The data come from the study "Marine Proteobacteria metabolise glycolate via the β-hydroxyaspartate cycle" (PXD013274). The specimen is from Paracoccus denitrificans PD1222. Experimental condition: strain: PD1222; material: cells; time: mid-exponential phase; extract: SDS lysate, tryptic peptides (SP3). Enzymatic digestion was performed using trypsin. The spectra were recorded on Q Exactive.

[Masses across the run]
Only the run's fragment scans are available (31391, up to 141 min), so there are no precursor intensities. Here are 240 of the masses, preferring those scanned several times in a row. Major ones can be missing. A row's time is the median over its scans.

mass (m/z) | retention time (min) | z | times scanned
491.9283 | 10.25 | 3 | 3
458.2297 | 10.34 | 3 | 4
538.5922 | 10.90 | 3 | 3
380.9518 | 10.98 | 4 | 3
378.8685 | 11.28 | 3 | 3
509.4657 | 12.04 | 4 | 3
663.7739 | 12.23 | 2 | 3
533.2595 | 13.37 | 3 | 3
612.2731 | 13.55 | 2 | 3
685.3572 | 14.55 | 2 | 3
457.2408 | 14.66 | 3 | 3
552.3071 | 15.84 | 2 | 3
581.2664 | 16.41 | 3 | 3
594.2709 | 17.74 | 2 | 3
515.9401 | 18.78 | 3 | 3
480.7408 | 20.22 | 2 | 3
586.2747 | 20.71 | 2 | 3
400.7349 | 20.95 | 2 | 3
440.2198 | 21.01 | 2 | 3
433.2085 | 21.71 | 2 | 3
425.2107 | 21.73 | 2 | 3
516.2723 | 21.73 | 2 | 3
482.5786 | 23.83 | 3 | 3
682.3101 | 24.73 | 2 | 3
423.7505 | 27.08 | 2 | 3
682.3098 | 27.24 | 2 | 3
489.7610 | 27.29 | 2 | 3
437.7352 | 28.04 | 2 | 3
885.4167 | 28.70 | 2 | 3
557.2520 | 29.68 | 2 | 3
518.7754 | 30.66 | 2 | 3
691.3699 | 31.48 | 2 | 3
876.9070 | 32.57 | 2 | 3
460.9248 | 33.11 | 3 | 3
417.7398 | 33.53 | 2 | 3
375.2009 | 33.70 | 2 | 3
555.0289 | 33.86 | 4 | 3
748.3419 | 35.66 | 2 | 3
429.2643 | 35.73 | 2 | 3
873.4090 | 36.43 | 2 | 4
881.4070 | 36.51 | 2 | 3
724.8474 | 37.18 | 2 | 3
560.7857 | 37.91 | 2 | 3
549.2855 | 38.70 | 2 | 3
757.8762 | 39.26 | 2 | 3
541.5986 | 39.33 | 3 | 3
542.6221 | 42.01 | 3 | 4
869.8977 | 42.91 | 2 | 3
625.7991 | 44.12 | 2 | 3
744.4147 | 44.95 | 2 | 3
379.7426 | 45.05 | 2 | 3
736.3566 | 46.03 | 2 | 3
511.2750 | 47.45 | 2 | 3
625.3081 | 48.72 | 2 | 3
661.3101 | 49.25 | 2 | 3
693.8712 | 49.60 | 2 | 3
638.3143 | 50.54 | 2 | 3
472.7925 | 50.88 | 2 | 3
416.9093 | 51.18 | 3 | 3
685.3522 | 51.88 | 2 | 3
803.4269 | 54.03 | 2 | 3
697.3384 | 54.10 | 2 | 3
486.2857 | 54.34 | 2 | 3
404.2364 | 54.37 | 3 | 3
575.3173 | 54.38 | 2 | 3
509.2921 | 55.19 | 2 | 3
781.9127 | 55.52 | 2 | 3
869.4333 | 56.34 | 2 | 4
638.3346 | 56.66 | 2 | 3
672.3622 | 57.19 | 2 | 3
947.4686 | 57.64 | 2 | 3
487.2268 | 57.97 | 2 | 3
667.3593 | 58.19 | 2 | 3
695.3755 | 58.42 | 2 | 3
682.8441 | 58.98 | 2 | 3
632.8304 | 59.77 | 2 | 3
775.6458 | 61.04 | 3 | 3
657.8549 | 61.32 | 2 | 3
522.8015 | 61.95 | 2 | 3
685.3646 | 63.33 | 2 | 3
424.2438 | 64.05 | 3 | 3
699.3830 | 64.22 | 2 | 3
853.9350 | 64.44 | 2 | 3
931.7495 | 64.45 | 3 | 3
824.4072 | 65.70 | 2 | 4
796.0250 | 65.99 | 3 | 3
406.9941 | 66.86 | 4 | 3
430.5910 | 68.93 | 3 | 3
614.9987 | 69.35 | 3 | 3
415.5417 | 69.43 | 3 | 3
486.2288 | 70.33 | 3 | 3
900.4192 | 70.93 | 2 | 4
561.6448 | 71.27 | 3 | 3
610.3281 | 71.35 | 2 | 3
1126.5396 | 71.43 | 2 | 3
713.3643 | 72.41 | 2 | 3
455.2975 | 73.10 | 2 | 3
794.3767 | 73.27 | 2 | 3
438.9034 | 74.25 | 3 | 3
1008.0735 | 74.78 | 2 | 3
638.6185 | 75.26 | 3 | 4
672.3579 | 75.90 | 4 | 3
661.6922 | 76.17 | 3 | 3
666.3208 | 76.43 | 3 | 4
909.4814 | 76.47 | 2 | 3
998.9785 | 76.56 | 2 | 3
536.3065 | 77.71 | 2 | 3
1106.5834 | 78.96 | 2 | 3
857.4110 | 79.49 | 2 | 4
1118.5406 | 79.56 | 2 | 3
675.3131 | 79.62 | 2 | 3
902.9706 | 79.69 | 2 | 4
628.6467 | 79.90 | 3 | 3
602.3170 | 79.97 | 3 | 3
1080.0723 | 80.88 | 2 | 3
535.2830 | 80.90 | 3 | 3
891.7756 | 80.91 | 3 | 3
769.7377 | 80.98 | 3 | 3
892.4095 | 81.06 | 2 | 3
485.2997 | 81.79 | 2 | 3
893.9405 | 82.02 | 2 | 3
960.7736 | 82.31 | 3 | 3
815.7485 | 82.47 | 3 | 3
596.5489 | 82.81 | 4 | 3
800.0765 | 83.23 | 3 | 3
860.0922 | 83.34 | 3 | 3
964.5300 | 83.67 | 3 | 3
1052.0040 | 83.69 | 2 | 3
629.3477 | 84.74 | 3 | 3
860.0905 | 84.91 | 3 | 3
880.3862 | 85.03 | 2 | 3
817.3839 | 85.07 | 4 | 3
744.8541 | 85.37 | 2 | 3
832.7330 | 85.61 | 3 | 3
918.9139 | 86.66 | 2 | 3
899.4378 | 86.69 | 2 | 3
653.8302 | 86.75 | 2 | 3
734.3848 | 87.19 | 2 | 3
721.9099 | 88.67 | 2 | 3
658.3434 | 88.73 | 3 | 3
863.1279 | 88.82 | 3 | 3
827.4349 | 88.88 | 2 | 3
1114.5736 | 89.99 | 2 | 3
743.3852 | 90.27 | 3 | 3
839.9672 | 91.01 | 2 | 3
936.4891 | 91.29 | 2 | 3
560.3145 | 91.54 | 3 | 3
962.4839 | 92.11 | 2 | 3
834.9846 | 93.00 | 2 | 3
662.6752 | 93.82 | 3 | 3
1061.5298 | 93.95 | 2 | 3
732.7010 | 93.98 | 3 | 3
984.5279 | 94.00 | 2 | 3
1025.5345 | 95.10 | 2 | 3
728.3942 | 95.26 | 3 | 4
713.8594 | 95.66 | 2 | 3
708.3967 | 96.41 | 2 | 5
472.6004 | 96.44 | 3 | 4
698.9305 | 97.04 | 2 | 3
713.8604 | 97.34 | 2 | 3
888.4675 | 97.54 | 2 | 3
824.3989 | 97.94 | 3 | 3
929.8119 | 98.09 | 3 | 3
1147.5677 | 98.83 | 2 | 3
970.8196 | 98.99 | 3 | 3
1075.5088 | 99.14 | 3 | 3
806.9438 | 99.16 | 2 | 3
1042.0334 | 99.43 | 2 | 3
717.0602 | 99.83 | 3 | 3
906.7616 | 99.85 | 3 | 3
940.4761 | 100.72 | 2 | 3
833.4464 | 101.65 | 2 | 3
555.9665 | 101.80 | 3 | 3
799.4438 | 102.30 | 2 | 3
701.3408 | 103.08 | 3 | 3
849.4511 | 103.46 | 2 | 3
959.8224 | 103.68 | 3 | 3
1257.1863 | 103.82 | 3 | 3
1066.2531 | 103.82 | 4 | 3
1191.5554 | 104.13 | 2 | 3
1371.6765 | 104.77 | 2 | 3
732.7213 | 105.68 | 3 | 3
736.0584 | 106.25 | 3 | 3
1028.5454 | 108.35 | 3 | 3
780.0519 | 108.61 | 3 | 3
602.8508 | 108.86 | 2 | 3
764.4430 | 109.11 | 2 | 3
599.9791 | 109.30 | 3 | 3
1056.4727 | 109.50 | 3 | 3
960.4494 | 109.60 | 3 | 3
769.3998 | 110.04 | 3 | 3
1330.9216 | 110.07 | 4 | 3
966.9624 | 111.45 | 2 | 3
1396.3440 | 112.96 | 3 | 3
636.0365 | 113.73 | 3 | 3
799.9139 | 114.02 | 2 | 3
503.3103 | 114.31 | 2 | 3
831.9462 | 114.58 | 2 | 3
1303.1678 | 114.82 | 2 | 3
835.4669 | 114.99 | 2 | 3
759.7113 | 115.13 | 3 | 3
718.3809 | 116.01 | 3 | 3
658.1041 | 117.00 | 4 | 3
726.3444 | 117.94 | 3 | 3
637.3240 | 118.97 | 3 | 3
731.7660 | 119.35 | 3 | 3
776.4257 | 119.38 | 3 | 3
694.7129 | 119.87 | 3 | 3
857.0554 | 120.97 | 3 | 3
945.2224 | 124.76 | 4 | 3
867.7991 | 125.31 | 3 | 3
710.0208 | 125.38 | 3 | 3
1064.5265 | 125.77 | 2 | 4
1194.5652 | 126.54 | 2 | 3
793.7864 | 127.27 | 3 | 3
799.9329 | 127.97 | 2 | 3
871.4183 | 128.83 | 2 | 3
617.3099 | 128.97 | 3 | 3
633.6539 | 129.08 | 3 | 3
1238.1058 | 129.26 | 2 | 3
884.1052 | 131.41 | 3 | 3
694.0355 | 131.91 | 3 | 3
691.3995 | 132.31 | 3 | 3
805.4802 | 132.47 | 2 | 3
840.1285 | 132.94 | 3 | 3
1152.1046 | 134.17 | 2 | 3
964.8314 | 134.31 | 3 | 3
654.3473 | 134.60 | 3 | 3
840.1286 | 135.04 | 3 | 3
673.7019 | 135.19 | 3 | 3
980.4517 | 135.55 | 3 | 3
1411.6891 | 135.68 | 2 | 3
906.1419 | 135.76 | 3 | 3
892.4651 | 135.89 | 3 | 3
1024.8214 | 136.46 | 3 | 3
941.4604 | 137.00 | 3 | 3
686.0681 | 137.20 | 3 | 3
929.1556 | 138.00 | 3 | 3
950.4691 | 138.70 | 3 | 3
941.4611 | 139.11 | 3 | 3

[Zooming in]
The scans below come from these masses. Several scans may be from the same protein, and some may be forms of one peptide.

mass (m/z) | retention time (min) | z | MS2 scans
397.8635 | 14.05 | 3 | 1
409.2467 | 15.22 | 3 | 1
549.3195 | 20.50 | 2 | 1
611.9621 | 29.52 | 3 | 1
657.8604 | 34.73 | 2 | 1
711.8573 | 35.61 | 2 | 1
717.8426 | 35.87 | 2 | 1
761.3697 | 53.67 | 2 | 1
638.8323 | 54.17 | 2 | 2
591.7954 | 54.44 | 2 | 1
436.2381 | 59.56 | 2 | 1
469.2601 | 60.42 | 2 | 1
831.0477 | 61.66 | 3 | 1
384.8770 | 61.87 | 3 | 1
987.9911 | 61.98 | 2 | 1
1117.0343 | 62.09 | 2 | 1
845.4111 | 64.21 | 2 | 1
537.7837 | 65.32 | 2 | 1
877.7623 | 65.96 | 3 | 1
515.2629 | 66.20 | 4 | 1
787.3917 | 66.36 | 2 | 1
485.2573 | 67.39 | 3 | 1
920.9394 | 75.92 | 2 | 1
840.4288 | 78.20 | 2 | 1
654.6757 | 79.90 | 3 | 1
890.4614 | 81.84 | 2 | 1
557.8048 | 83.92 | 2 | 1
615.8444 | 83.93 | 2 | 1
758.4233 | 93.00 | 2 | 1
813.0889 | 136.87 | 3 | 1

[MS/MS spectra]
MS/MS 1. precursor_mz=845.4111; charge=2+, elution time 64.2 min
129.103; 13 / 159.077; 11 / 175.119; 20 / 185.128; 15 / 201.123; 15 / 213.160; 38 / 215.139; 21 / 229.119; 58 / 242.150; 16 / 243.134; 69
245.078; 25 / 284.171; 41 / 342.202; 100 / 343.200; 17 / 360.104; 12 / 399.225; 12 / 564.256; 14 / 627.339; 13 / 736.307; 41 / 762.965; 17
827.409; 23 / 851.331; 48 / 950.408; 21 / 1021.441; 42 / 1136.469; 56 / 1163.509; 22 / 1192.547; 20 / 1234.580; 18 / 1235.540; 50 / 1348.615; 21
ID: IEVIVDAVDGDGATC(+57.02)R (prob. 0.99)
Marked peaks: 175.12 [y1] | 201.12 [internal EV-CO] | 213.16 [internal VI] | 215.14 [a2] | 229.12 [internal EV] | 243.13 [b2] | 342.20 [b3] | 399.23 [internal IVDA] | 564.26 [y5] | 736.31 [y7] | 851.33 [y8] | 950.41 [y9] | 1021.44 [y10] | 1136.47 [y11] | 1235.54 [y12] | 1348.62 [y13]

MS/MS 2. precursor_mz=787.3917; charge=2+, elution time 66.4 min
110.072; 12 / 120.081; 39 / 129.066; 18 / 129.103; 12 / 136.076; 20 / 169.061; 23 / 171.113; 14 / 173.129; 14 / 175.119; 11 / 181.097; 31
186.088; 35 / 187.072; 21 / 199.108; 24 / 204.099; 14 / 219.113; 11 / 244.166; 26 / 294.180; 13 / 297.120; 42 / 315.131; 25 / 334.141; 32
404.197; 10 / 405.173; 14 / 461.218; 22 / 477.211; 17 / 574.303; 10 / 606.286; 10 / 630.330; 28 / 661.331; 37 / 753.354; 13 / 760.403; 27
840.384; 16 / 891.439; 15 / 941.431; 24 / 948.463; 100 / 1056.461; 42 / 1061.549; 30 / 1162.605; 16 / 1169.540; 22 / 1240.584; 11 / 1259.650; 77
ID: EGQPTIGMVSLGC(+57.02)PK (prob. 0.99)
Marked peaks: 129.10 [y1-H2O] | 169.06 [b2-H2O] | 171.11 [internal IG] | 181.10 [internal PT-H2O] | 186.09 [internal GQ] | 187.07 [b2] | 199.11 [internal PT] | 244.17 [y2] | 297.12 [b3-H2O] | 315.13 [b3] | 404.20 [y3] | 461.22 [y4] | 574.30 [y5] | 630.33 [y12^2] | 661.33 [y6] | 760.40 [y7] | 891.44 [y8] | 948.46 [y9] | 1061.55 [y10] | 1162.61 [y11] | 1259.65 [y12]

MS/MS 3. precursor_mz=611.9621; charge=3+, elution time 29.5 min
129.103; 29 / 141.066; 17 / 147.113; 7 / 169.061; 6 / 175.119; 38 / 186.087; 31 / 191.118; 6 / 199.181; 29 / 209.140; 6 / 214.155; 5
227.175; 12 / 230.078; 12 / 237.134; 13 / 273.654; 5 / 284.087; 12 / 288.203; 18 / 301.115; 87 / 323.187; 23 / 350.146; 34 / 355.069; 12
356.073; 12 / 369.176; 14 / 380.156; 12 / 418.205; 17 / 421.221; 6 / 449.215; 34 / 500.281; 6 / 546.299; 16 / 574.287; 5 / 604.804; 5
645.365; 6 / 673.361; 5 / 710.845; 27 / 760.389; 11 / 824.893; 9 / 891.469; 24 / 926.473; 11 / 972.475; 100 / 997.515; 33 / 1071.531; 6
ID: ANDLPDHVPDDVKQDR (prob. 0.99)
Marked peaks: 169.06 [b2-NH3] | 175.12 [y1] | 186.09 [b2] | 209.14 [internal HV-CO] | 230.08 [internal ND] | 237.13 [internal HV] | 273.65 [y4^2] | 284.09 [b3-NH3] | 301.12 [b3] | 323.19 [y5^2] | 350.15 [internal PDH] | 418.21 [y3] | 449.22 [internal PDHV] | 546.30 [y4] | 604.80 [y10^2] | 645.37 [y5] | 710.85 [y12^2] | 760.39 [y6] | 824.89 [y14^2] | 972.48 [y8]

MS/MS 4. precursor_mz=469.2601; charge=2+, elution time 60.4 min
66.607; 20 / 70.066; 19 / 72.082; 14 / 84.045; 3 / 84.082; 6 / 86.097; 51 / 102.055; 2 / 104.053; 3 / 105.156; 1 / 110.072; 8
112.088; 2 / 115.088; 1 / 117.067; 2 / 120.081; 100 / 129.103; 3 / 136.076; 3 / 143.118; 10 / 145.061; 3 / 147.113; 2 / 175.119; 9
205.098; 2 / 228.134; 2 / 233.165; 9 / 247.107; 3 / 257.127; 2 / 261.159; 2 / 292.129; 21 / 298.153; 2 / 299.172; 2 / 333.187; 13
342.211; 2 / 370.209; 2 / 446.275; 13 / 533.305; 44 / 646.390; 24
ID: SGFLSLGTR (prob. 0.99)
Marked peaks: 86.10 [L/I immonium] | 112.09 [R-NH3 immonium] | 117.07 [a2] | 120.08 [F immonium] | 145.06 [b2] | 175.12 [y1] | 205.10 [internal GF] | 233.17 [internal FL-CO] | 261.16 [internal FL] | 292.13 [b3] | 333.19 [y3] | 446.28 [y4] | 533.31 [y5] | 646.39 [y6]

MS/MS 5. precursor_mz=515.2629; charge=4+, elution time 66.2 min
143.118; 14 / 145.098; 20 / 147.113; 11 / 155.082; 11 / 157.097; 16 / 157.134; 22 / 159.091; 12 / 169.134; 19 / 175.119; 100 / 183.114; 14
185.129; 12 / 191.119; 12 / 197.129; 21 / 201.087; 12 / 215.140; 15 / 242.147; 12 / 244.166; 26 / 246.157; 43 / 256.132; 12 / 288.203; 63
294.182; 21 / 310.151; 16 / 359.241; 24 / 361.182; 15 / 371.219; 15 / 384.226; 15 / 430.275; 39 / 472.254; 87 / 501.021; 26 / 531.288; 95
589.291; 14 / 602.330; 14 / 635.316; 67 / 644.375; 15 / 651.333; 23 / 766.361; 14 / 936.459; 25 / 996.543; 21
ID: PSSVLTAM(+15.99)GIAPEWAGDAIR (prob. 0.85)
Marked peaks: 157.10 [a2] | 159.09 [W immonium] | 175.12 [y1] | 288.20 [y2] | 359.24 [y3] | 531.29 [y5] | 602.33 [y6]
Another precursor seems to contribute: RSLDYMGLKPGTPLNEIR (4+), giving 472.25 [b4] | 635.32 [b5] | 644.38 [y5] | 766.36 [b6] | 936.46 [b8]

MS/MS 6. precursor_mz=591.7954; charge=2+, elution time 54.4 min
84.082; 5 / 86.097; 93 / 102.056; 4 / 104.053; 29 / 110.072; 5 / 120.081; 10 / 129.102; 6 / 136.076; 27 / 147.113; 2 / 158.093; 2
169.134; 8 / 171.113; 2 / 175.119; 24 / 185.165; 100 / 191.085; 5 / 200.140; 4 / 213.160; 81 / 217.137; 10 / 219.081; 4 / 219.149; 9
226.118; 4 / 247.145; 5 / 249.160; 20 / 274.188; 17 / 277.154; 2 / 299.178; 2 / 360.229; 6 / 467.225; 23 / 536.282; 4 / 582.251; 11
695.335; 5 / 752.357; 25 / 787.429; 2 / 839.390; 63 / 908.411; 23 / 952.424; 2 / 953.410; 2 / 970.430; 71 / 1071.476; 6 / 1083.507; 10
ID: VLMSGLDYER (prob. 0.99)
Marked peaks: 86.10 [L/I immonium] | 102.06 [E immonium] | 104.05 [M immonium] | 136.08 [Y immonium] | 158.09 [y1-NH3] | 171.11 [internal GL] | 175.12 [y1] | 185.17 [a2] | 191.09 [internal MS-CO] | 213.16 [b2] | 219.08 [internal MS] | 467.23 [y3] | 582.25 [y4] | 695.34 [y5] | 752.36 [y6] | 839.39 [y7] | 952.42 [y8-H2O] | 953.41 [y8-NH3] | 970.43 [y8] | 1083.51 [y9]

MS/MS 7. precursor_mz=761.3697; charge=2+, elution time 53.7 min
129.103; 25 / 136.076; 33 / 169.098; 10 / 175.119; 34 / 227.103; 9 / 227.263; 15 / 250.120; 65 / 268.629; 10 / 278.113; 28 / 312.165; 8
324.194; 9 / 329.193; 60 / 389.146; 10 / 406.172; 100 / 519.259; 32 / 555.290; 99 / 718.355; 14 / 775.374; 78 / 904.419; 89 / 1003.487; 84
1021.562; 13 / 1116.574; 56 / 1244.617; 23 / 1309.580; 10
ID: NYQLVEGYPEPGR (prob. 0.99)
Marked peaks: 136.08 [Y immonium] | 175.12 [y1] | 227.10 [internal PE] | 250.12 [a2] | 278.11 [b2] | 312.17 [y3-NH3] | 329.19 [y3] | 389.15 [b3-NH3] | 406.17 [b3] | 519.26 [b4] | 555.29 [y5] | 718.36 [y6] | 775.37 [y7] | 904.42 [y8] | 1003.49 [y9] | 1116.57 [y10] | 1244.62 [y11]

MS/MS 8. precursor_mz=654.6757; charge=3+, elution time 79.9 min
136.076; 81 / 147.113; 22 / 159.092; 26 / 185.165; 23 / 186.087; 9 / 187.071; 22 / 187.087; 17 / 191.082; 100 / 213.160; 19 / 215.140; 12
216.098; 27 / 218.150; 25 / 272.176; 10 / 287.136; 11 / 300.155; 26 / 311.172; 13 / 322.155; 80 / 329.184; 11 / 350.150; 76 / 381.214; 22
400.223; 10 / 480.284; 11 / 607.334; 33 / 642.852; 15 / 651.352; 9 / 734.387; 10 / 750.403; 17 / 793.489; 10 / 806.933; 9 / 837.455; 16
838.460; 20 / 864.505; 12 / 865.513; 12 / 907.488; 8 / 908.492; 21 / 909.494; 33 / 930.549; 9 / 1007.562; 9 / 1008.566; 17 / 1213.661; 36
ID: YWITNAPDAHTLVVYAK (prob. 0.99)
Marked peaks: 136.08 [Y immonium] | 147.11 [y1] | 159.09 [W immonium] | 185.17 [internal LV-CO] | 186.09 [internal NA] | 187.07 [internal DA] | 213.16 [internal LV] | 215.14 [internal IT] | 216.10 [internal TN] | 218.15 [y2] | 287.14 [internal TNA] | 311.17 [internal ITN-H2O] | 322.16 [a2] | 329.18 [internal ITN] | 350.15 [b2] | 381.21 [y3] | 480.28 [y4] | 607.33 [y11^2] | 642.85 [y12^2] | 750.40 [y14^2] | 793.49 [y7] | 806.93 [y15^2] | 930.55 [y8] | 1213.66 [y11]

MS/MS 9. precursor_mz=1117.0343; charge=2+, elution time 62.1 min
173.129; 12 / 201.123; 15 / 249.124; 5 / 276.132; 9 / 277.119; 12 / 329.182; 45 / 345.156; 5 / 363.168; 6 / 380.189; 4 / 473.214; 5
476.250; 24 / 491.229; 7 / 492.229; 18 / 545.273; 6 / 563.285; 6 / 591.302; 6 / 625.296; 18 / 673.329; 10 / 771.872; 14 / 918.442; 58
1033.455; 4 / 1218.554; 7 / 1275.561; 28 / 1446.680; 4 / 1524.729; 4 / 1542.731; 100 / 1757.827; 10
ID: SIQFSQPGLGGGADPTEVSEEK (prob. 0.99)
Marked peaks: 173.13 [a2] | 201.12 [b2] | 276.13 [internal QF] | 329.18 [b3] | 345.16 [internal QFS-H2O] | 363.17 [internal QFS] | 476.25 [b4] | 491.23 [internal QFSQ] | 492.23 [y4] | 545.27 [b5-H2O] | 563.29 [b5] | 591.30 [y5] | 673.33 [b6-H2O] | 771.87 [y16^2] | 918.44 [y8] | 1033.46 [y9] | 1218.55 [y12] | 1275.56 [y13] | 1524.73 [y16-H2O] | 1542.73 [y16] | 1757.83 [y18]

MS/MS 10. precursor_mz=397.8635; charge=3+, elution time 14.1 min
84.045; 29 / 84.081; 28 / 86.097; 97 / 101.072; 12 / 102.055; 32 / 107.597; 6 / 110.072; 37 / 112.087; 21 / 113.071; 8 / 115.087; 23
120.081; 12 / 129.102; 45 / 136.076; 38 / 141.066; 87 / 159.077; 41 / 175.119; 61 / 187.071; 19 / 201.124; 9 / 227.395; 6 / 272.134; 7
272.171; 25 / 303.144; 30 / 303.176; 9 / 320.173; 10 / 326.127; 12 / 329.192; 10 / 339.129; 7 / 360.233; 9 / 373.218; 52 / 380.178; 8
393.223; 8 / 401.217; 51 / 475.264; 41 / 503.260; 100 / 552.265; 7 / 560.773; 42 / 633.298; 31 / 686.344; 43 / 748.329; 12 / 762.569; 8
ID: ADYRPTDTPR (prob. 0.99)
Marked peaks: 112.09 [R-NH3 immonium] | 136.08 [Y immonium] | 159.08 [a2] | 175.12 [y1] | 187.07 [b2] | 272.17 [y2] | 373.22 [y3] | 503.26 [y8^2] | 552.27 [y9-NH3^2] | 560.77 [y9^2] | 686.34 [y6]

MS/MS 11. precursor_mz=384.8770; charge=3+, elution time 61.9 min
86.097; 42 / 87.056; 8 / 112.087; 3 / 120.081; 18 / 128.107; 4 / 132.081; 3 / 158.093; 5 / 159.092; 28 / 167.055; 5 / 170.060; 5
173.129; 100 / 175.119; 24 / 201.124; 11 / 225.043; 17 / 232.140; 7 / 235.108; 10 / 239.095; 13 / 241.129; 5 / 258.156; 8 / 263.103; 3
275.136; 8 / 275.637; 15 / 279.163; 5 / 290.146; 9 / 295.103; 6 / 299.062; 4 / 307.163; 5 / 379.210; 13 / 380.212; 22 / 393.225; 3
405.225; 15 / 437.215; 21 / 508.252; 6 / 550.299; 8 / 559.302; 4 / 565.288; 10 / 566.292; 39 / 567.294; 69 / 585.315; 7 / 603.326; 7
ID: TRFPTLFDR (prob. 0.99)
Marked peaks: 86.10 [L/I immonium] | 112.09 [R-NH3 immonium] | 120.08 [F immonium] | 158.09 [y1-NH3] | 175.12 [y1] | 241.13 [b2-NH3] | 258.16 [b2] | 290.15 [y2] | 405.23 [b3] | 437.22 [y3] | 550.30 [y4] | 585.32 [b5-H2O] | 603.33 [b5]

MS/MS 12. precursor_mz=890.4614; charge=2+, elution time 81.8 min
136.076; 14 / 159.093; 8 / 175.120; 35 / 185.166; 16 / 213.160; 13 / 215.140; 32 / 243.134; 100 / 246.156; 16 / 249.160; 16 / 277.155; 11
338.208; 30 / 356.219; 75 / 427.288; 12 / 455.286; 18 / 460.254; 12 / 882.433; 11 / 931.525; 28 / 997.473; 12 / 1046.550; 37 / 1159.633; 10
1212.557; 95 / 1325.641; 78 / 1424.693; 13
ID: ELLVISQDTSAYGLDR (prob. 0.99)
Marked peaks: 136.08 [Y immonium] | 175.12 [y1] | 185.17 [internal LV-CO] | 213.16 [internal LV] | 215.14 [a2] | 243.13 [b2] | 338.21 [b3-H2O] | 356.22 [b3] | 455.29 [b4] | 460.25 [y4] | 882.43 [y8] | 997.47 [y9] | 1212.56 [y11] | 1325.64 [y12] | 1424.69 [y13]

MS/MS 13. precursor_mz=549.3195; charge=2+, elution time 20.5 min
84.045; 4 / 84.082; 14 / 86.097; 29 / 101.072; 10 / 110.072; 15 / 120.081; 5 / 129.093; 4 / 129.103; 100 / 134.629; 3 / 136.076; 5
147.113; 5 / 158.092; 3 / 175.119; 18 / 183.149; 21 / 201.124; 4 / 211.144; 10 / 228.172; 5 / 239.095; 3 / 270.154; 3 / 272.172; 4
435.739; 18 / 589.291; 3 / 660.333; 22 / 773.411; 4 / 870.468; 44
ID: VKPIAAEVDR (prob. 0.99)
Marked peaks: 84.05 [E-H2O immonium] | 84.08 [K-NH3 immonium] | 86.10 [L/I immonium] | 158.09 [y1-NH3] | 175.12 [y1] | 211.14 [b2-NH3] | 228.17 [b2] | 435.74 [y8^2] | 589.29 [y5] | 660.33 [y6] | 773.41 [y7] | 870.47 [y8]

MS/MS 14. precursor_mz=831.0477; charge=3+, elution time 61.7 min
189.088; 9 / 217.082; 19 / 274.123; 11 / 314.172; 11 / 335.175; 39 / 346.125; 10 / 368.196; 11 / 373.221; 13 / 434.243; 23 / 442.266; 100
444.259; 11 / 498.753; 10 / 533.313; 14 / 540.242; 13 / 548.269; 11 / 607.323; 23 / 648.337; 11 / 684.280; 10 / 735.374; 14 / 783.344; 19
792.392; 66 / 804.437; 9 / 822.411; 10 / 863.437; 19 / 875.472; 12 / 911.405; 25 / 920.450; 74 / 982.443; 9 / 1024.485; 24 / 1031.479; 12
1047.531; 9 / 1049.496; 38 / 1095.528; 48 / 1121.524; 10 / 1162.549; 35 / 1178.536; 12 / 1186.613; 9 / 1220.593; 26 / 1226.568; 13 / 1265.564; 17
ID: LC(+57.02)SGEHVGALAMSEEGAGSDVVGMK (prob. 0.99)
Marked peaks: 189.09 [internal SE-CO] | 217.08 [internal SE] | 274.12 [b2] | 314.17 [internal DVV] | 335.18 [y3] | 346.13 [internal SEE] | 368.20 [y7^2] | 434.24 [y4] | 533.31 [y5] | 548.27 [b11^2] | 648.34 [y6] | 684.28 [b6] | 735.37 [y7] | 783.34 [b7] | 792.39 [y8] | 863.44 [y9] | 911.41 [b9] | 920.45 [y10] | 1024.49 [b10] | 1031.48 [y11-H2O] | 1049.50 [y11] | 1095.53 [b11] | 1178.54 [y12] | 1226.57 [b12] | 1265.56 [y13]
Another precursor seems to contribute: AGISFGKDDMVVPPTK (2+), giving 442.27 [y4] | 1121.52 [b11] | 1186.61 [y11] | 1220.59 [b12]

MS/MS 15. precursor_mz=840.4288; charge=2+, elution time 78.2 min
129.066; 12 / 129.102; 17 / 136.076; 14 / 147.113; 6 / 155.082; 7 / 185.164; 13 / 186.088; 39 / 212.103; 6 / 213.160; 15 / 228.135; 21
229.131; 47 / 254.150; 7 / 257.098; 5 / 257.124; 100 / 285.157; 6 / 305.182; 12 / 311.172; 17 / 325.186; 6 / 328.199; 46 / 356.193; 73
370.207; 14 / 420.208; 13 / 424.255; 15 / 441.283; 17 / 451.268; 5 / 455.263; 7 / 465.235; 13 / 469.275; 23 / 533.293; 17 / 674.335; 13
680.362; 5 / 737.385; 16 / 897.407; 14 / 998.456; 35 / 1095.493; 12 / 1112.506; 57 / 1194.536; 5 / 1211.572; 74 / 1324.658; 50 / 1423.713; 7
ID: GAGAVIVNTC(+57.02)GFLDSAK (prob. 0.99)
Marked peaks: 129.07 [b2] | 129.10 [y1-H2O] | 147.11 [y1] | 185.16 [internal VI-CO] | 186.09 [b3] | 213.16 [internal VI] | 228.14 [internal GAV] | 229.13 [a4] | 257.12 [b4] | 305.18 [y3] | 328.20 [a5] | 356.19 [b5] | 420.21 [y4] | 441.28 [a6] | 451.27 [b6-H2O] | 469.28 [b6] | 533.29 [y5] | 680.36 [y6] | 737.39 [y7] | 897.41 [y8] | 998.46 [y9] | 1112.51 [y10] | 1194.54 [y11-NH3] | 1211.57 [y11] | 1324.66 [y12]

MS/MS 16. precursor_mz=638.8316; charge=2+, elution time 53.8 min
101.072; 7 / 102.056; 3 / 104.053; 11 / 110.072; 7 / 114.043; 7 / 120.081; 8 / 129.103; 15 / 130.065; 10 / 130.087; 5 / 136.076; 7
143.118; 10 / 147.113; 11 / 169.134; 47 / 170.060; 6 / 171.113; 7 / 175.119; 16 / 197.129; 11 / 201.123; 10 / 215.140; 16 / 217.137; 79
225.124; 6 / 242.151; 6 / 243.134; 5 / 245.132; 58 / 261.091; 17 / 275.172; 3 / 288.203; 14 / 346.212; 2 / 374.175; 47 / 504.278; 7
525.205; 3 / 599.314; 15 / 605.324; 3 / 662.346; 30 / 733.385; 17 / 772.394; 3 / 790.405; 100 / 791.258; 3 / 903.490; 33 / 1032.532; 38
ID: LMEIGAGTSEIR (prob. 0.99)
Marked peaks: 102.06 [E immonium] | 104.05 [M immonium] | 143.12 [internal IG-CO] | 171.11 [internal IG] | 175.12 [y1] | 215.14 [internal EI-CO] | 217.14 [a2] | 225.12 [internal EI-H2O] | 242.15 [internal IGA] | 243.13 [internal EI] | 245.13 [b2] | 261.09 [internal ME] | 288.20 [y2] | 374.18 [b3] | 504.28 [y4] | 605.32 [y5] | 662.35 [y6] | 733.39 [y7] | 772.39 [y8-H2O] | 790.41 [y8] | 903.49 [y9] | 1032.53 [y10]

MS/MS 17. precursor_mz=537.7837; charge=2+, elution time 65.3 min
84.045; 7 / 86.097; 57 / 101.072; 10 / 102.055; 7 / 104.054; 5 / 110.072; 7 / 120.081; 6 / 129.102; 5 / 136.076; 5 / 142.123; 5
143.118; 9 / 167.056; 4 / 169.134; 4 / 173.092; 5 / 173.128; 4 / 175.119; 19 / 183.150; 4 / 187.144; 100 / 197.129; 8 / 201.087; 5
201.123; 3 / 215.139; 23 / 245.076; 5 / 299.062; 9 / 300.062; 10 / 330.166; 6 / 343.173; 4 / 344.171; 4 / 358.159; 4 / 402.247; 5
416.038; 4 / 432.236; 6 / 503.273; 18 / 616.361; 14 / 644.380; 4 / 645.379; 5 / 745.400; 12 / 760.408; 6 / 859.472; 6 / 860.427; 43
ID: TLDEIAAWR (prob. 0.99)
Marked peaks: 84.05 [E-H2O immonium] | 86.10 [L/I immonium] | 102.06 [E immonium] | 175.12 [y1] | 187.14 [a2] | 197.13 [b2-H2O] | 215.14 [b2] | 245.08 [internal DE] | 330.17 [b3] | 344.17 [y2-NH3] | 358.16 [internal LDE] | 432.24 [y3] | 503.27 [y4] | 616.36 [y5] | 745.40 [y6] | 860.43 [y7]

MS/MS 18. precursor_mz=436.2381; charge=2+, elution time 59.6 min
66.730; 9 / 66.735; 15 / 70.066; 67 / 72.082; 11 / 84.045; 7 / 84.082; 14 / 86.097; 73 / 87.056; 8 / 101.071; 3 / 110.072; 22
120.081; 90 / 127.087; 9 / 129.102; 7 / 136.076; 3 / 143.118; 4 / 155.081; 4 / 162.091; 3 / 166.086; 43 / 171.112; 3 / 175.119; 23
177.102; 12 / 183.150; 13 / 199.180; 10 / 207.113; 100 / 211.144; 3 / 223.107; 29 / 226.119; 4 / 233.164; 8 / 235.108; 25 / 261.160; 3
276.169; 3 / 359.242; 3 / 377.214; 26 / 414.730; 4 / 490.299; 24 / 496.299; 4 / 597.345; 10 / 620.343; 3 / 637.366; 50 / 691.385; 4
ID: SFFLTTR (prob. 0.99)
Marked peaks: 86.10 [L/I immonium] | 120.08 [F immonium] | 175.12 [y1] | 207.11 [a2] | 233.16 [internal FL-CO] | 235.11 [b2] | 261.16 [internal FL] | 276.17 [y2] | 377.21 [y3] | 490.30 [y4] | 620.34 [y5-NH3] | 637.37 [y5]

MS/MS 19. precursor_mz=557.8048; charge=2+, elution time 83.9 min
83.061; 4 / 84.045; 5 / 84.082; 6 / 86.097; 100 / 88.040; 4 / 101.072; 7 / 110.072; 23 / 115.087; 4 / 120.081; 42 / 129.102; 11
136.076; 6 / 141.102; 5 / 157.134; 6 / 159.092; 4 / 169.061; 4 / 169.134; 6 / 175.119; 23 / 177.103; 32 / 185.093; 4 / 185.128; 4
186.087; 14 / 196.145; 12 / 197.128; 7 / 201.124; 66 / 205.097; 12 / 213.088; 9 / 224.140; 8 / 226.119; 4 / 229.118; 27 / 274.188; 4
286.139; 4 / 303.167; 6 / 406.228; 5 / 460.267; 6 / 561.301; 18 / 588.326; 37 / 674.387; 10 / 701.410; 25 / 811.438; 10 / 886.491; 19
ID: DLGQLGAWVR (prob. 0.99)
Marked peaks: 84.05 [Q-NH3 immonium] | 86.10 [L/I immonium] | 88.04 [a1] | 101.07 [Q immonium] | 159.09 [W immonium] | 175.12 [y1] | 186.09 [internal GQ] | 201.12 [a2] | 229.12 [b2] | 274.19 [y2] | 286.14 [b3] | 460.27 [y3] | 588.33 [y5] | 701.41 [y6] | 886.49 [y8]

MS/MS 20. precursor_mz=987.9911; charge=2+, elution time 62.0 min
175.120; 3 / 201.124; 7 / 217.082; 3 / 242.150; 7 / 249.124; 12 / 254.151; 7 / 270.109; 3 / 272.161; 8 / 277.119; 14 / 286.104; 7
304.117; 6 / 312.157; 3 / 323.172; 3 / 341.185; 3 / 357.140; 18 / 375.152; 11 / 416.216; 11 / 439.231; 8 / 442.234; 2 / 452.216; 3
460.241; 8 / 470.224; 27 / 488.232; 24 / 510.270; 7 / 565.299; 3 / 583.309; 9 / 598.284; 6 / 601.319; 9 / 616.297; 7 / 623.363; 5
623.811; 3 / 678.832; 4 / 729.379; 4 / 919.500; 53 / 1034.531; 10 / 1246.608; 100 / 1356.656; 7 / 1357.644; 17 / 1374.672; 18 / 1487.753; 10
ID: LSESAIQPDDPAQIAYTR (prob. 0.99)
Marked peaks: 175.12 [y1] | 201.12 [b2] | 217.08 [internal SE] | 242.15 [internal IQ] | 254.15 [internal SAI-H2O] | 272.16 [internal SAI] | 286.10 [internal SES-H2O] | 304.12 [internal SES] | 312.16 [b3-H2O] | 375.15 [internal SESA] | 439.23 [y3] | 460.24 [a5] | 470.22 [b5-H2O] | 488.23 [b5] | 510.27 [y4] | 583.31 [b6-H2O] | 601.32 [b6] | 623.81 [y11^2] | 678.83 [y12-H2O^2] | 729.38 [b7] | 919.50 [y8] | 1034.53 [y9] | 1246.61 [y11] | 1356.66 [y12-H2O] | 1357.64 [y12-NH3] | 1374.67 [y12] | 1487.75 [y13]

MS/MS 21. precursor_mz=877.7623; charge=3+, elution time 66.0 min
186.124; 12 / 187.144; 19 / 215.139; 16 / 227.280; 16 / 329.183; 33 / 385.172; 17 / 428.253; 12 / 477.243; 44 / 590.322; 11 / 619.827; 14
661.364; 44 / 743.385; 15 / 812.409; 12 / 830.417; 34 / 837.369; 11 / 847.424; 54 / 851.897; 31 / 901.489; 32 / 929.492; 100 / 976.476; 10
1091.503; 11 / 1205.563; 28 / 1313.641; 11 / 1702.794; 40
ID: VRDMIQSVPTGELNDEGEALSQSR (prob. 0.90)
Marked peaks: 329.18 [internal IQS] | 385.17 [internal PTGE] | 428.25 [internal IQSV] | 477.24 [y4] | 590.32 [y5] | 661.36 [y6] | 743.39 [b6] | 812.41 [b7-H2O] | 830.42 [b7] | 847.42 [y8] | 851.90 [y16^2] | 901.49 [a8] | 929.49 [b8] | 976.48 [y9] | 1091.50 [y10] | 1205.56 [y11] | 1313.64 [b12] | 1702.79 [y16]

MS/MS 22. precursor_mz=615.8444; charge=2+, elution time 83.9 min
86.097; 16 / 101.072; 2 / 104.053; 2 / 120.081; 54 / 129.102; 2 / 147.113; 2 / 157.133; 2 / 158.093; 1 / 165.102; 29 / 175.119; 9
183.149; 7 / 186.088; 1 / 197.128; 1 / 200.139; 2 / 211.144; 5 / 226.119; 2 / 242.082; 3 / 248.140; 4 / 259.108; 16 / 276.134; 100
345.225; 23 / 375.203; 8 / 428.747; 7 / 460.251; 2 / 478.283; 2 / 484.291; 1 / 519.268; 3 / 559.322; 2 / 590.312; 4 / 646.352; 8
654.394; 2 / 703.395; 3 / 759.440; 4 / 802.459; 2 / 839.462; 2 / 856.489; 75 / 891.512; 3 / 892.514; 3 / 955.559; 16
ID: FQVPLSVDGIR (prob. 0.99)
Marked peaks: 86.10 [L/I immonium] | 101.07 [Q immonium] | 120.08 [F immonium] | 158.09 [y1-NH3] | 175.12 [y1] | 183.15 [internal PL-CO] | 197.13 [internal VP] | 211.14 [internal PL] | 248.14 [a2] | 259.11 [b2-NH3] | 276.13 [b2] | 345.23 [y3] | 375.20 [b3] | 428.75 [y8^2] | 460.25 [y4] | 478.28 [y9^2] | 559.32 [y5] | 646.35 [y6] | 759.44 [y7] | 839.46 [y8-NH3] | 856.49 [y8] | 955.56 [y9]

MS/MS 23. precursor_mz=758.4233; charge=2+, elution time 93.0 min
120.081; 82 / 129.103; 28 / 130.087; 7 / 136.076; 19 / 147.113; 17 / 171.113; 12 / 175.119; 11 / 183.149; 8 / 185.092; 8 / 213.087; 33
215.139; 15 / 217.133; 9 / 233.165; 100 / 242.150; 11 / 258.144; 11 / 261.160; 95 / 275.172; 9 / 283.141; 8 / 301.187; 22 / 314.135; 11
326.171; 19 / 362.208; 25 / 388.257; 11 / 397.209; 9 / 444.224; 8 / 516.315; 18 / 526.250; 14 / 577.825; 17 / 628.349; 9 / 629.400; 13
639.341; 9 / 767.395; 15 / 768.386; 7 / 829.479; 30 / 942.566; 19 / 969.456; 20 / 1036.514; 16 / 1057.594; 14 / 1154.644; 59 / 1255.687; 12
ID: FLTPDLAEIQLQK (prob. 0.99)
Marked peaks: 120.08 [F immonium] | 129.10 [y1-H2O] | 130.09 [y1-NH3] | 147.11 [y1] | 185.09 [internal PD-CO] | 213.09 [internal PD] | 215.14 [internal LT] | 233.17 [a2] | 242.15 [internal IQ] | 258.14 [y2-NH3] | 261.16 [b2] | 275.17 [y2] | 314.14 [internal TPD] | 326.17 [internal PDL] | 362.21 [b3] | 388.26 [y3] | 397.21 [internal PDLA] | 516.32 [y4] | 526.25 [internal PDLAE] | 577.83 [y10^2] | 628.35 [y11^2] | 629.40 [y5] | 829.48 [y7] | 942.57 [y8] | 1057.59 [y9] | 1154.64 [y10] | 1255.69 [y11]

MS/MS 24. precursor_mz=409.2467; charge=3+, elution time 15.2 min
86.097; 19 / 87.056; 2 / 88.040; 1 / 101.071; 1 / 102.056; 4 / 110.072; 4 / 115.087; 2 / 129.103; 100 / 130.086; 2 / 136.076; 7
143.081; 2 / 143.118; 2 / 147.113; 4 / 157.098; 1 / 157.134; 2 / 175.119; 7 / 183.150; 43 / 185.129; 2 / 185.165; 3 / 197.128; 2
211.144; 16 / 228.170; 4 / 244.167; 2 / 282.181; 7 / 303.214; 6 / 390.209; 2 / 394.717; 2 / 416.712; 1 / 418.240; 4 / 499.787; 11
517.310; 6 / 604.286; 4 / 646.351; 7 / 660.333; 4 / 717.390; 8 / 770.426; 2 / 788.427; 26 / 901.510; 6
Compared with scan 13, the neutral mass is about 128.09 Da heavier. The peaks in common include scan 13's b2. Shifted by that mass, divided by the ion's charge: that scan's y1 to 303.21 (y2 here), y5 to 717.39 (y6 here), y6 to 788.43 (y7 here), y7 to 901.51 (y8 here), y8^2 to 499.79 (y9^2 here).
ID: VKPIAAEVDRK (prob. 0.99)
Marked peaks: 86.10 [L/I immonium] | 88.04 [D immonium] | 102.06 [E immonium] | 129.10 [y1-H2O] | 130.09 [y1-NH3] | 147.11 [y1] | 211.14 [b2-NH3] | 228.17 [b2] | 282.18 [b6-NH3^2] | 303.21 [y2] | 394.72 [y7^2] | 418.24 [y3] | 499.79 [y9^2] | 517.31 [y4] | 646.35 [y5] | 717.39 [y6] | 788.43 [y7] | 901.51 [y8]

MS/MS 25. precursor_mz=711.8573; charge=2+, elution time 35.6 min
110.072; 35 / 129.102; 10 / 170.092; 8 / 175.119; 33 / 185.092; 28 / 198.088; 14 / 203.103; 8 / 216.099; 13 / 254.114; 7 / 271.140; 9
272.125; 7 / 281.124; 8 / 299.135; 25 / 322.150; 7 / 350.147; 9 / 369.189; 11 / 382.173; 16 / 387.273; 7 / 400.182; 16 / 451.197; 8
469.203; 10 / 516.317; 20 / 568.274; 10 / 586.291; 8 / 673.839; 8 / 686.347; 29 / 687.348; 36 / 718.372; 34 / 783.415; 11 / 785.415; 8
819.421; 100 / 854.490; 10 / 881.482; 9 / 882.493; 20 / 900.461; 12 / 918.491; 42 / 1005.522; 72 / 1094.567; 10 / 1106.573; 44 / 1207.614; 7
ID: GGTTTSVTSDEVLR (prob. 0.99)
Marked peaks: 175.12 [y1] | 185.09 [internal TT-H2O] | 198.09 [b3-H2O] | 203.10 [internal TT] | 216.10 [b3] | 299.14 [b4-H2O] | 387.27 [y3] | 400.18 [b5-H2O] | 516.32 [y4] | 586.29 [b7-H2O] | 718.37 [y6] | 819.42 [y7] | 918.49 [y8] | 1005.52 [y9] | 1106.57 [y10] | 1207.61 [y11]
Another precursor seems to contribute: RPDQTIAVPDHNVPTTPDR (3+), giving 369.19 [b3] | 686.35 [y6] | 785.42 [y7] | 881.48 [b8]

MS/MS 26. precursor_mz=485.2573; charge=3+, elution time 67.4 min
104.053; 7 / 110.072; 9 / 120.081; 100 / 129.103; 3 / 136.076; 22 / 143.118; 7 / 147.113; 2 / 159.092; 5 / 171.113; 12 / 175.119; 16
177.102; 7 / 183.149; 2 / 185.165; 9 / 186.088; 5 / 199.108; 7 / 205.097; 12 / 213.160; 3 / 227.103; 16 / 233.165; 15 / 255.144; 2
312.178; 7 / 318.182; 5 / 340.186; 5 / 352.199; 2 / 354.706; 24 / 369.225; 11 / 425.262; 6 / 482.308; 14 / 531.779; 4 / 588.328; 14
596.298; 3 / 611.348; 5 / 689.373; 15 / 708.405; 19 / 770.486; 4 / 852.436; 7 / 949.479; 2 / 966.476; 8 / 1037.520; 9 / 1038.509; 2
ID: FGLVANYTYLHR (prob. 0.99)
Marked peaks: 110.07 [H immonium] | 120.08 [F immonium] | 136.08 [Y immonium] | 143.12 [internal GL-CO] | 171.11 [internal GL] | 175.12 [y1] | 177.10 [a2] | 185.17 [internal LV-CO] | 186.09 [internal AN] | 205.10 [b2] | 213.16 [internal LV] | 312.18 [y2] | 318.18 [b3] | 425.26 [y3] | 588.33 [y4] | 689.37 [y5] | 852.44 [y6] | 966.48 [y7] | 1037.52 [y8]

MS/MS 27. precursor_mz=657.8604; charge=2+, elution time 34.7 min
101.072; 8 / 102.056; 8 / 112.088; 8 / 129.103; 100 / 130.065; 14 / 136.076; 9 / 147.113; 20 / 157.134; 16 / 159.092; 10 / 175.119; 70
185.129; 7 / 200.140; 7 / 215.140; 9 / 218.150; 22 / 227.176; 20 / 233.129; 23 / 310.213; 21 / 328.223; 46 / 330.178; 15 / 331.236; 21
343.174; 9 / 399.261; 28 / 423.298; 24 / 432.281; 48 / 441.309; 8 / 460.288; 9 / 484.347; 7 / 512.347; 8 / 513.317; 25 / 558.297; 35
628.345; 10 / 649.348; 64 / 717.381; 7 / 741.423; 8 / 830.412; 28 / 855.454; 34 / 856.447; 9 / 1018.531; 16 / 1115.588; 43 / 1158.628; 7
ID: KAPYNIDQPIR (prob. 0.99)
Marked peaks: 101.07 [Q immonium] | 112.09 [R-NH3 immonium] | 136.08 [Y immonium] | 175.12 [y1] | 200.14 [b2] | 513.32 [y4] | 558.30 [y9^2] | 628.35 [y5] | 649.35 [parent-NH3^2] | 741.42 [y6] | 1018.53 [y8] | 1115.59 [y9]

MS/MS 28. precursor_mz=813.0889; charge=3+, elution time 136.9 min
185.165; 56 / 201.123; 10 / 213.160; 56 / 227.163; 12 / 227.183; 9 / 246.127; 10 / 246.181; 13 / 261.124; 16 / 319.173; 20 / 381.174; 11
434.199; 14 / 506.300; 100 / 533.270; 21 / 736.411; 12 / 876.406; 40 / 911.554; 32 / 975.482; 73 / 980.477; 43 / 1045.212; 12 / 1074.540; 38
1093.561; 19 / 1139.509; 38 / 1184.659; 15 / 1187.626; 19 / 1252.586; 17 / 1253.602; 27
ID: LVLSGIGTGIMAAC(+57.02)LDEVMPYVK (prob. 0.90)
Marked peaks: 185.17 [a2] | 201.12 [internal LS] | 213.16 [b2] | 246.18 [y2] | 261.12 [internal PY] | 319.17 [y5^2] | 506.30 [y4] | 736.41 [y6] | 911.55 [b10] | 975.48 [y18-H2O^2] | 980.48 [y8] | 1093.56 [y9] | 1184.66 [b13] | 1253.60 [y10]
Another precursor seems to contribute: APDPAVMLDGDGILVVDDLVDSGR (3+), giving 434.20 [y4] | 533.27 [y5] | 876.41 [y8] | 1074.54 [y10] | 1139.51 [b12] | 1187.63 [y11] | 1252.59 [b13]

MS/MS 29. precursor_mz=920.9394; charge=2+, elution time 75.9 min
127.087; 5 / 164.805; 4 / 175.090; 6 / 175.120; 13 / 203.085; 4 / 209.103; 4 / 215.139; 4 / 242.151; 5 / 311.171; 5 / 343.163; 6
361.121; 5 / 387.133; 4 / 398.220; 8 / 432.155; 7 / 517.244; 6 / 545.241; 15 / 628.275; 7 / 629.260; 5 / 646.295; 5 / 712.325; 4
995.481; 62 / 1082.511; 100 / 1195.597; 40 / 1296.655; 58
ID: AMDNLTISPSVEFSSSR (prob. 0.99)
Marked peaks: 175.09 [a2] | 175.12 [y1] | 203.09 [b2] | 215.14 [internal LT] | 343.16 [internal DNL] | 361.12 [internal MDN] | 432.16 [b4] | 517.24 [a5] | 545.24 [b5] | 628.28 [b6-H2O] | 629.26 [b6-NH3] | 646.30 [b6] | 712.33 [y6] | 995.48 [y9] | 1082.51 [y10] | 1195.60 [y11] | 1296.66 [y12]

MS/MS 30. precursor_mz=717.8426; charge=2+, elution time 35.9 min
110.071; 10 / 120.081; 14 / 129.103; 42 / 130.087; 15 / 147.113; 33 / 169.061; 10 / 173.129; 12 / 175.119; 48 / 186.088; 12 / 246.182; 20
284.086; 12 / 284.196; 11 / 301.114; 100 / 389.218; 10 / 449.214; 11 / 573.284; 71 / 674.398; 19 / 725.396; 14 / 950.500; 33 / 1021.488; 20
Against scan 3, the neutral mass is about 399.19 Da lighter. Recurring here: scan 3's b2 and b3. Moved by the same mass: scan 3's y8 to 573.28 (y5 here).
ID: ANDLPDHVPDDVK (prob. 0.90)
Marked peaks: 110.07 [H immonium] | 129.10 [y1-H2O] | 130.09 [y1-NH3] | 147.11 [y1] | 169.06 [b2-NH3] | 186.09 [b2] | 246.18 [y2] | 284.09 [b3-NH3] | 301.11 [b3] | 449.21 [internal PDHV] | 573.28 [y5] | 1021.49 [y9]

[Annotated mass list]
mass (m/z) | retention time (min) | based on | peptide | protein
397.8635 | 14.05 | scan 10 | ADYRPTDTPR | TonB-dependent receptor (A1B182)
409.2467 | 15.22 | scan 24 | VKPIAAEVDRK | Isovaleryl-CoA dehydrogenase, mitochondrial (A1B856)
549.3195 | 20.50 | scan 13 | VKPIAAEVDR | Isovaleryl-CoA dehydrogenase, mitochondrial (A1B856)
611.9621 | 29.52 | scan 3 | ANDLPDHVPDDVKQDR | rimO
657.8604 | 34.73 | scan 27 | KAPYNIDQPIR | TonB-dependent receptor (A1B182)
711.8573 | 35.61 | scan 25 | GGTTTSVTSDEVLR | TonB-dependent receptor (A1B182)
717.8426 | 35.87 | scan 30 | ANDLPDHVPDDVK | rimO
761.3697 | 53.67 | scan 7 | NYQLVEGYPEPGR | TonB-dependent receptor (A1B182)
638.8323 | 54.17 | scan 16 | LMEIGAGTSEIR | Isovaleryl-CoA dehydrogenase, mitochondrial (A1B856)
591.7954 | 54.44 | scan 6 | VLMSGLDYER | Isovaleryl-CoA dehydrogenase, mitochondrial (A1B856)
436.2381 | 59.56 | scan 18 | SFFLTTR | TonB-dependent receptor (A1B182)
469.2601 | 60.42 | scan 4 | SGFLSLGTR | TonB-dependent receptor (A1B182)
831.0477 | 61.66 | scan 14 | LC(+57.02)SGEHVGALAMSEEGAGSDVVGMK | Isovaleryl-CoA dehydrogenase, mitochondrial (A1B856)
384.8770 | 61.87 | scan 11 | TRFPTLFDR | TonB-dependent receptor (A1B182)
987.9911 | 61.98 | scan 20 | LSESAIQPDDPAQIAYTR | TonB-dependent receptor (A1B182)
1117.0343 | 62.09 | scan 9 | SIQFSQPGLGGGADPTEVSEEK | TonB-dependent receptor (A1B182)
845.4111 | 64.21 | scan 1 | IEVIVDAVDGDGATC(+57.02)R | rimO
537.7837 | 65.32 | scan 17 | TLDEIAAWR | rimO
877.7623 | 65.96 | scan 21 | VRDMIQSVPTGELNDEGEALSQSR | TonB-dependent receptor (A1B182)
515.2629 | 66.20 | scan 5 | PSSVLTAM(+15.99)GIAPEWAGDAIR | -
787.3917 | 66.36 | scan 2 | EGQPTIGMVSLGC(+57.02)PK | rimO
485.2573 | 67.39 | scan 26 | FGLVANYTYLHR | TonB-dependent receptor (A1B182)
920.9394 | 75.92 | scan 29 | AMDNLTISPSVEFSSSR | TonB-dependent receptor (A1B182)
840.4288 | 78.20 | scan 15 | GAGAVIVNTC(+57.02)GFLDSAK | rimO
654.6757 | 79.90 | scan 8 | YWITNAPDAHTLVVYAK | Isovaleryl-CoA dehydrogenase, mitochondrial (A1B856)
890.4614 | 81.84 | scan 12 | ELLVISQDTSAYGLDR | rimO
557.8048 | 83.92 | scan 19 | DLGQLGAWVR | rimO
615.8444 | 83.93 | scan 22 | FQVPLSVDGIR | TonB-dependent receptor (A1B182)
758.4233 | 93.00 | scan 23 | FLTPDLAEIQLQK | TonB-dependent receptor (A1B182)
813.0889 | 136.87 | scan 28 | LVLSGIGTGIMAAC(+57.02)LDEVMPYVK | Isovaleryl-CoA dehydrogenase, mitochondrial (A1B856)

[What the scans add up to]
- Scans 1, 2, 3, 12, 15, 17, 19 and 30: 8 peptides of Ribosomal protein uS12 methylthiotransferase RimO (rimO, A1B3K8). These scans cover residues 27-41, 66-82, 209-224, 242-251, 306-314, 366-381 and 405-420 of its 463 residues.
- Scans 4, 7, 9, 10, 11, 18, 20, 21, 22, 23, 25, 26, 27 and 29: 14 peptides of TonB-dependent receptor (Pden_1171, A1B182). These scans cover residues 49-62, 100-110, 124-136, 183-191, 262-272, 379-400, 473-481, 525-548, 570-581, 589-598, 609-643 and 675-694 of its 697 residues.
- Scans 6, 8, 13, 14, 16, 24 and 28: 7 peptides of Isovaleryl-CoA dehydrogenase, mitochondrial (Pden_3633, A1B856). These scans cover residues 29-39, 119-143, 160-176, 239-271 and 363-374 of its 386 residues.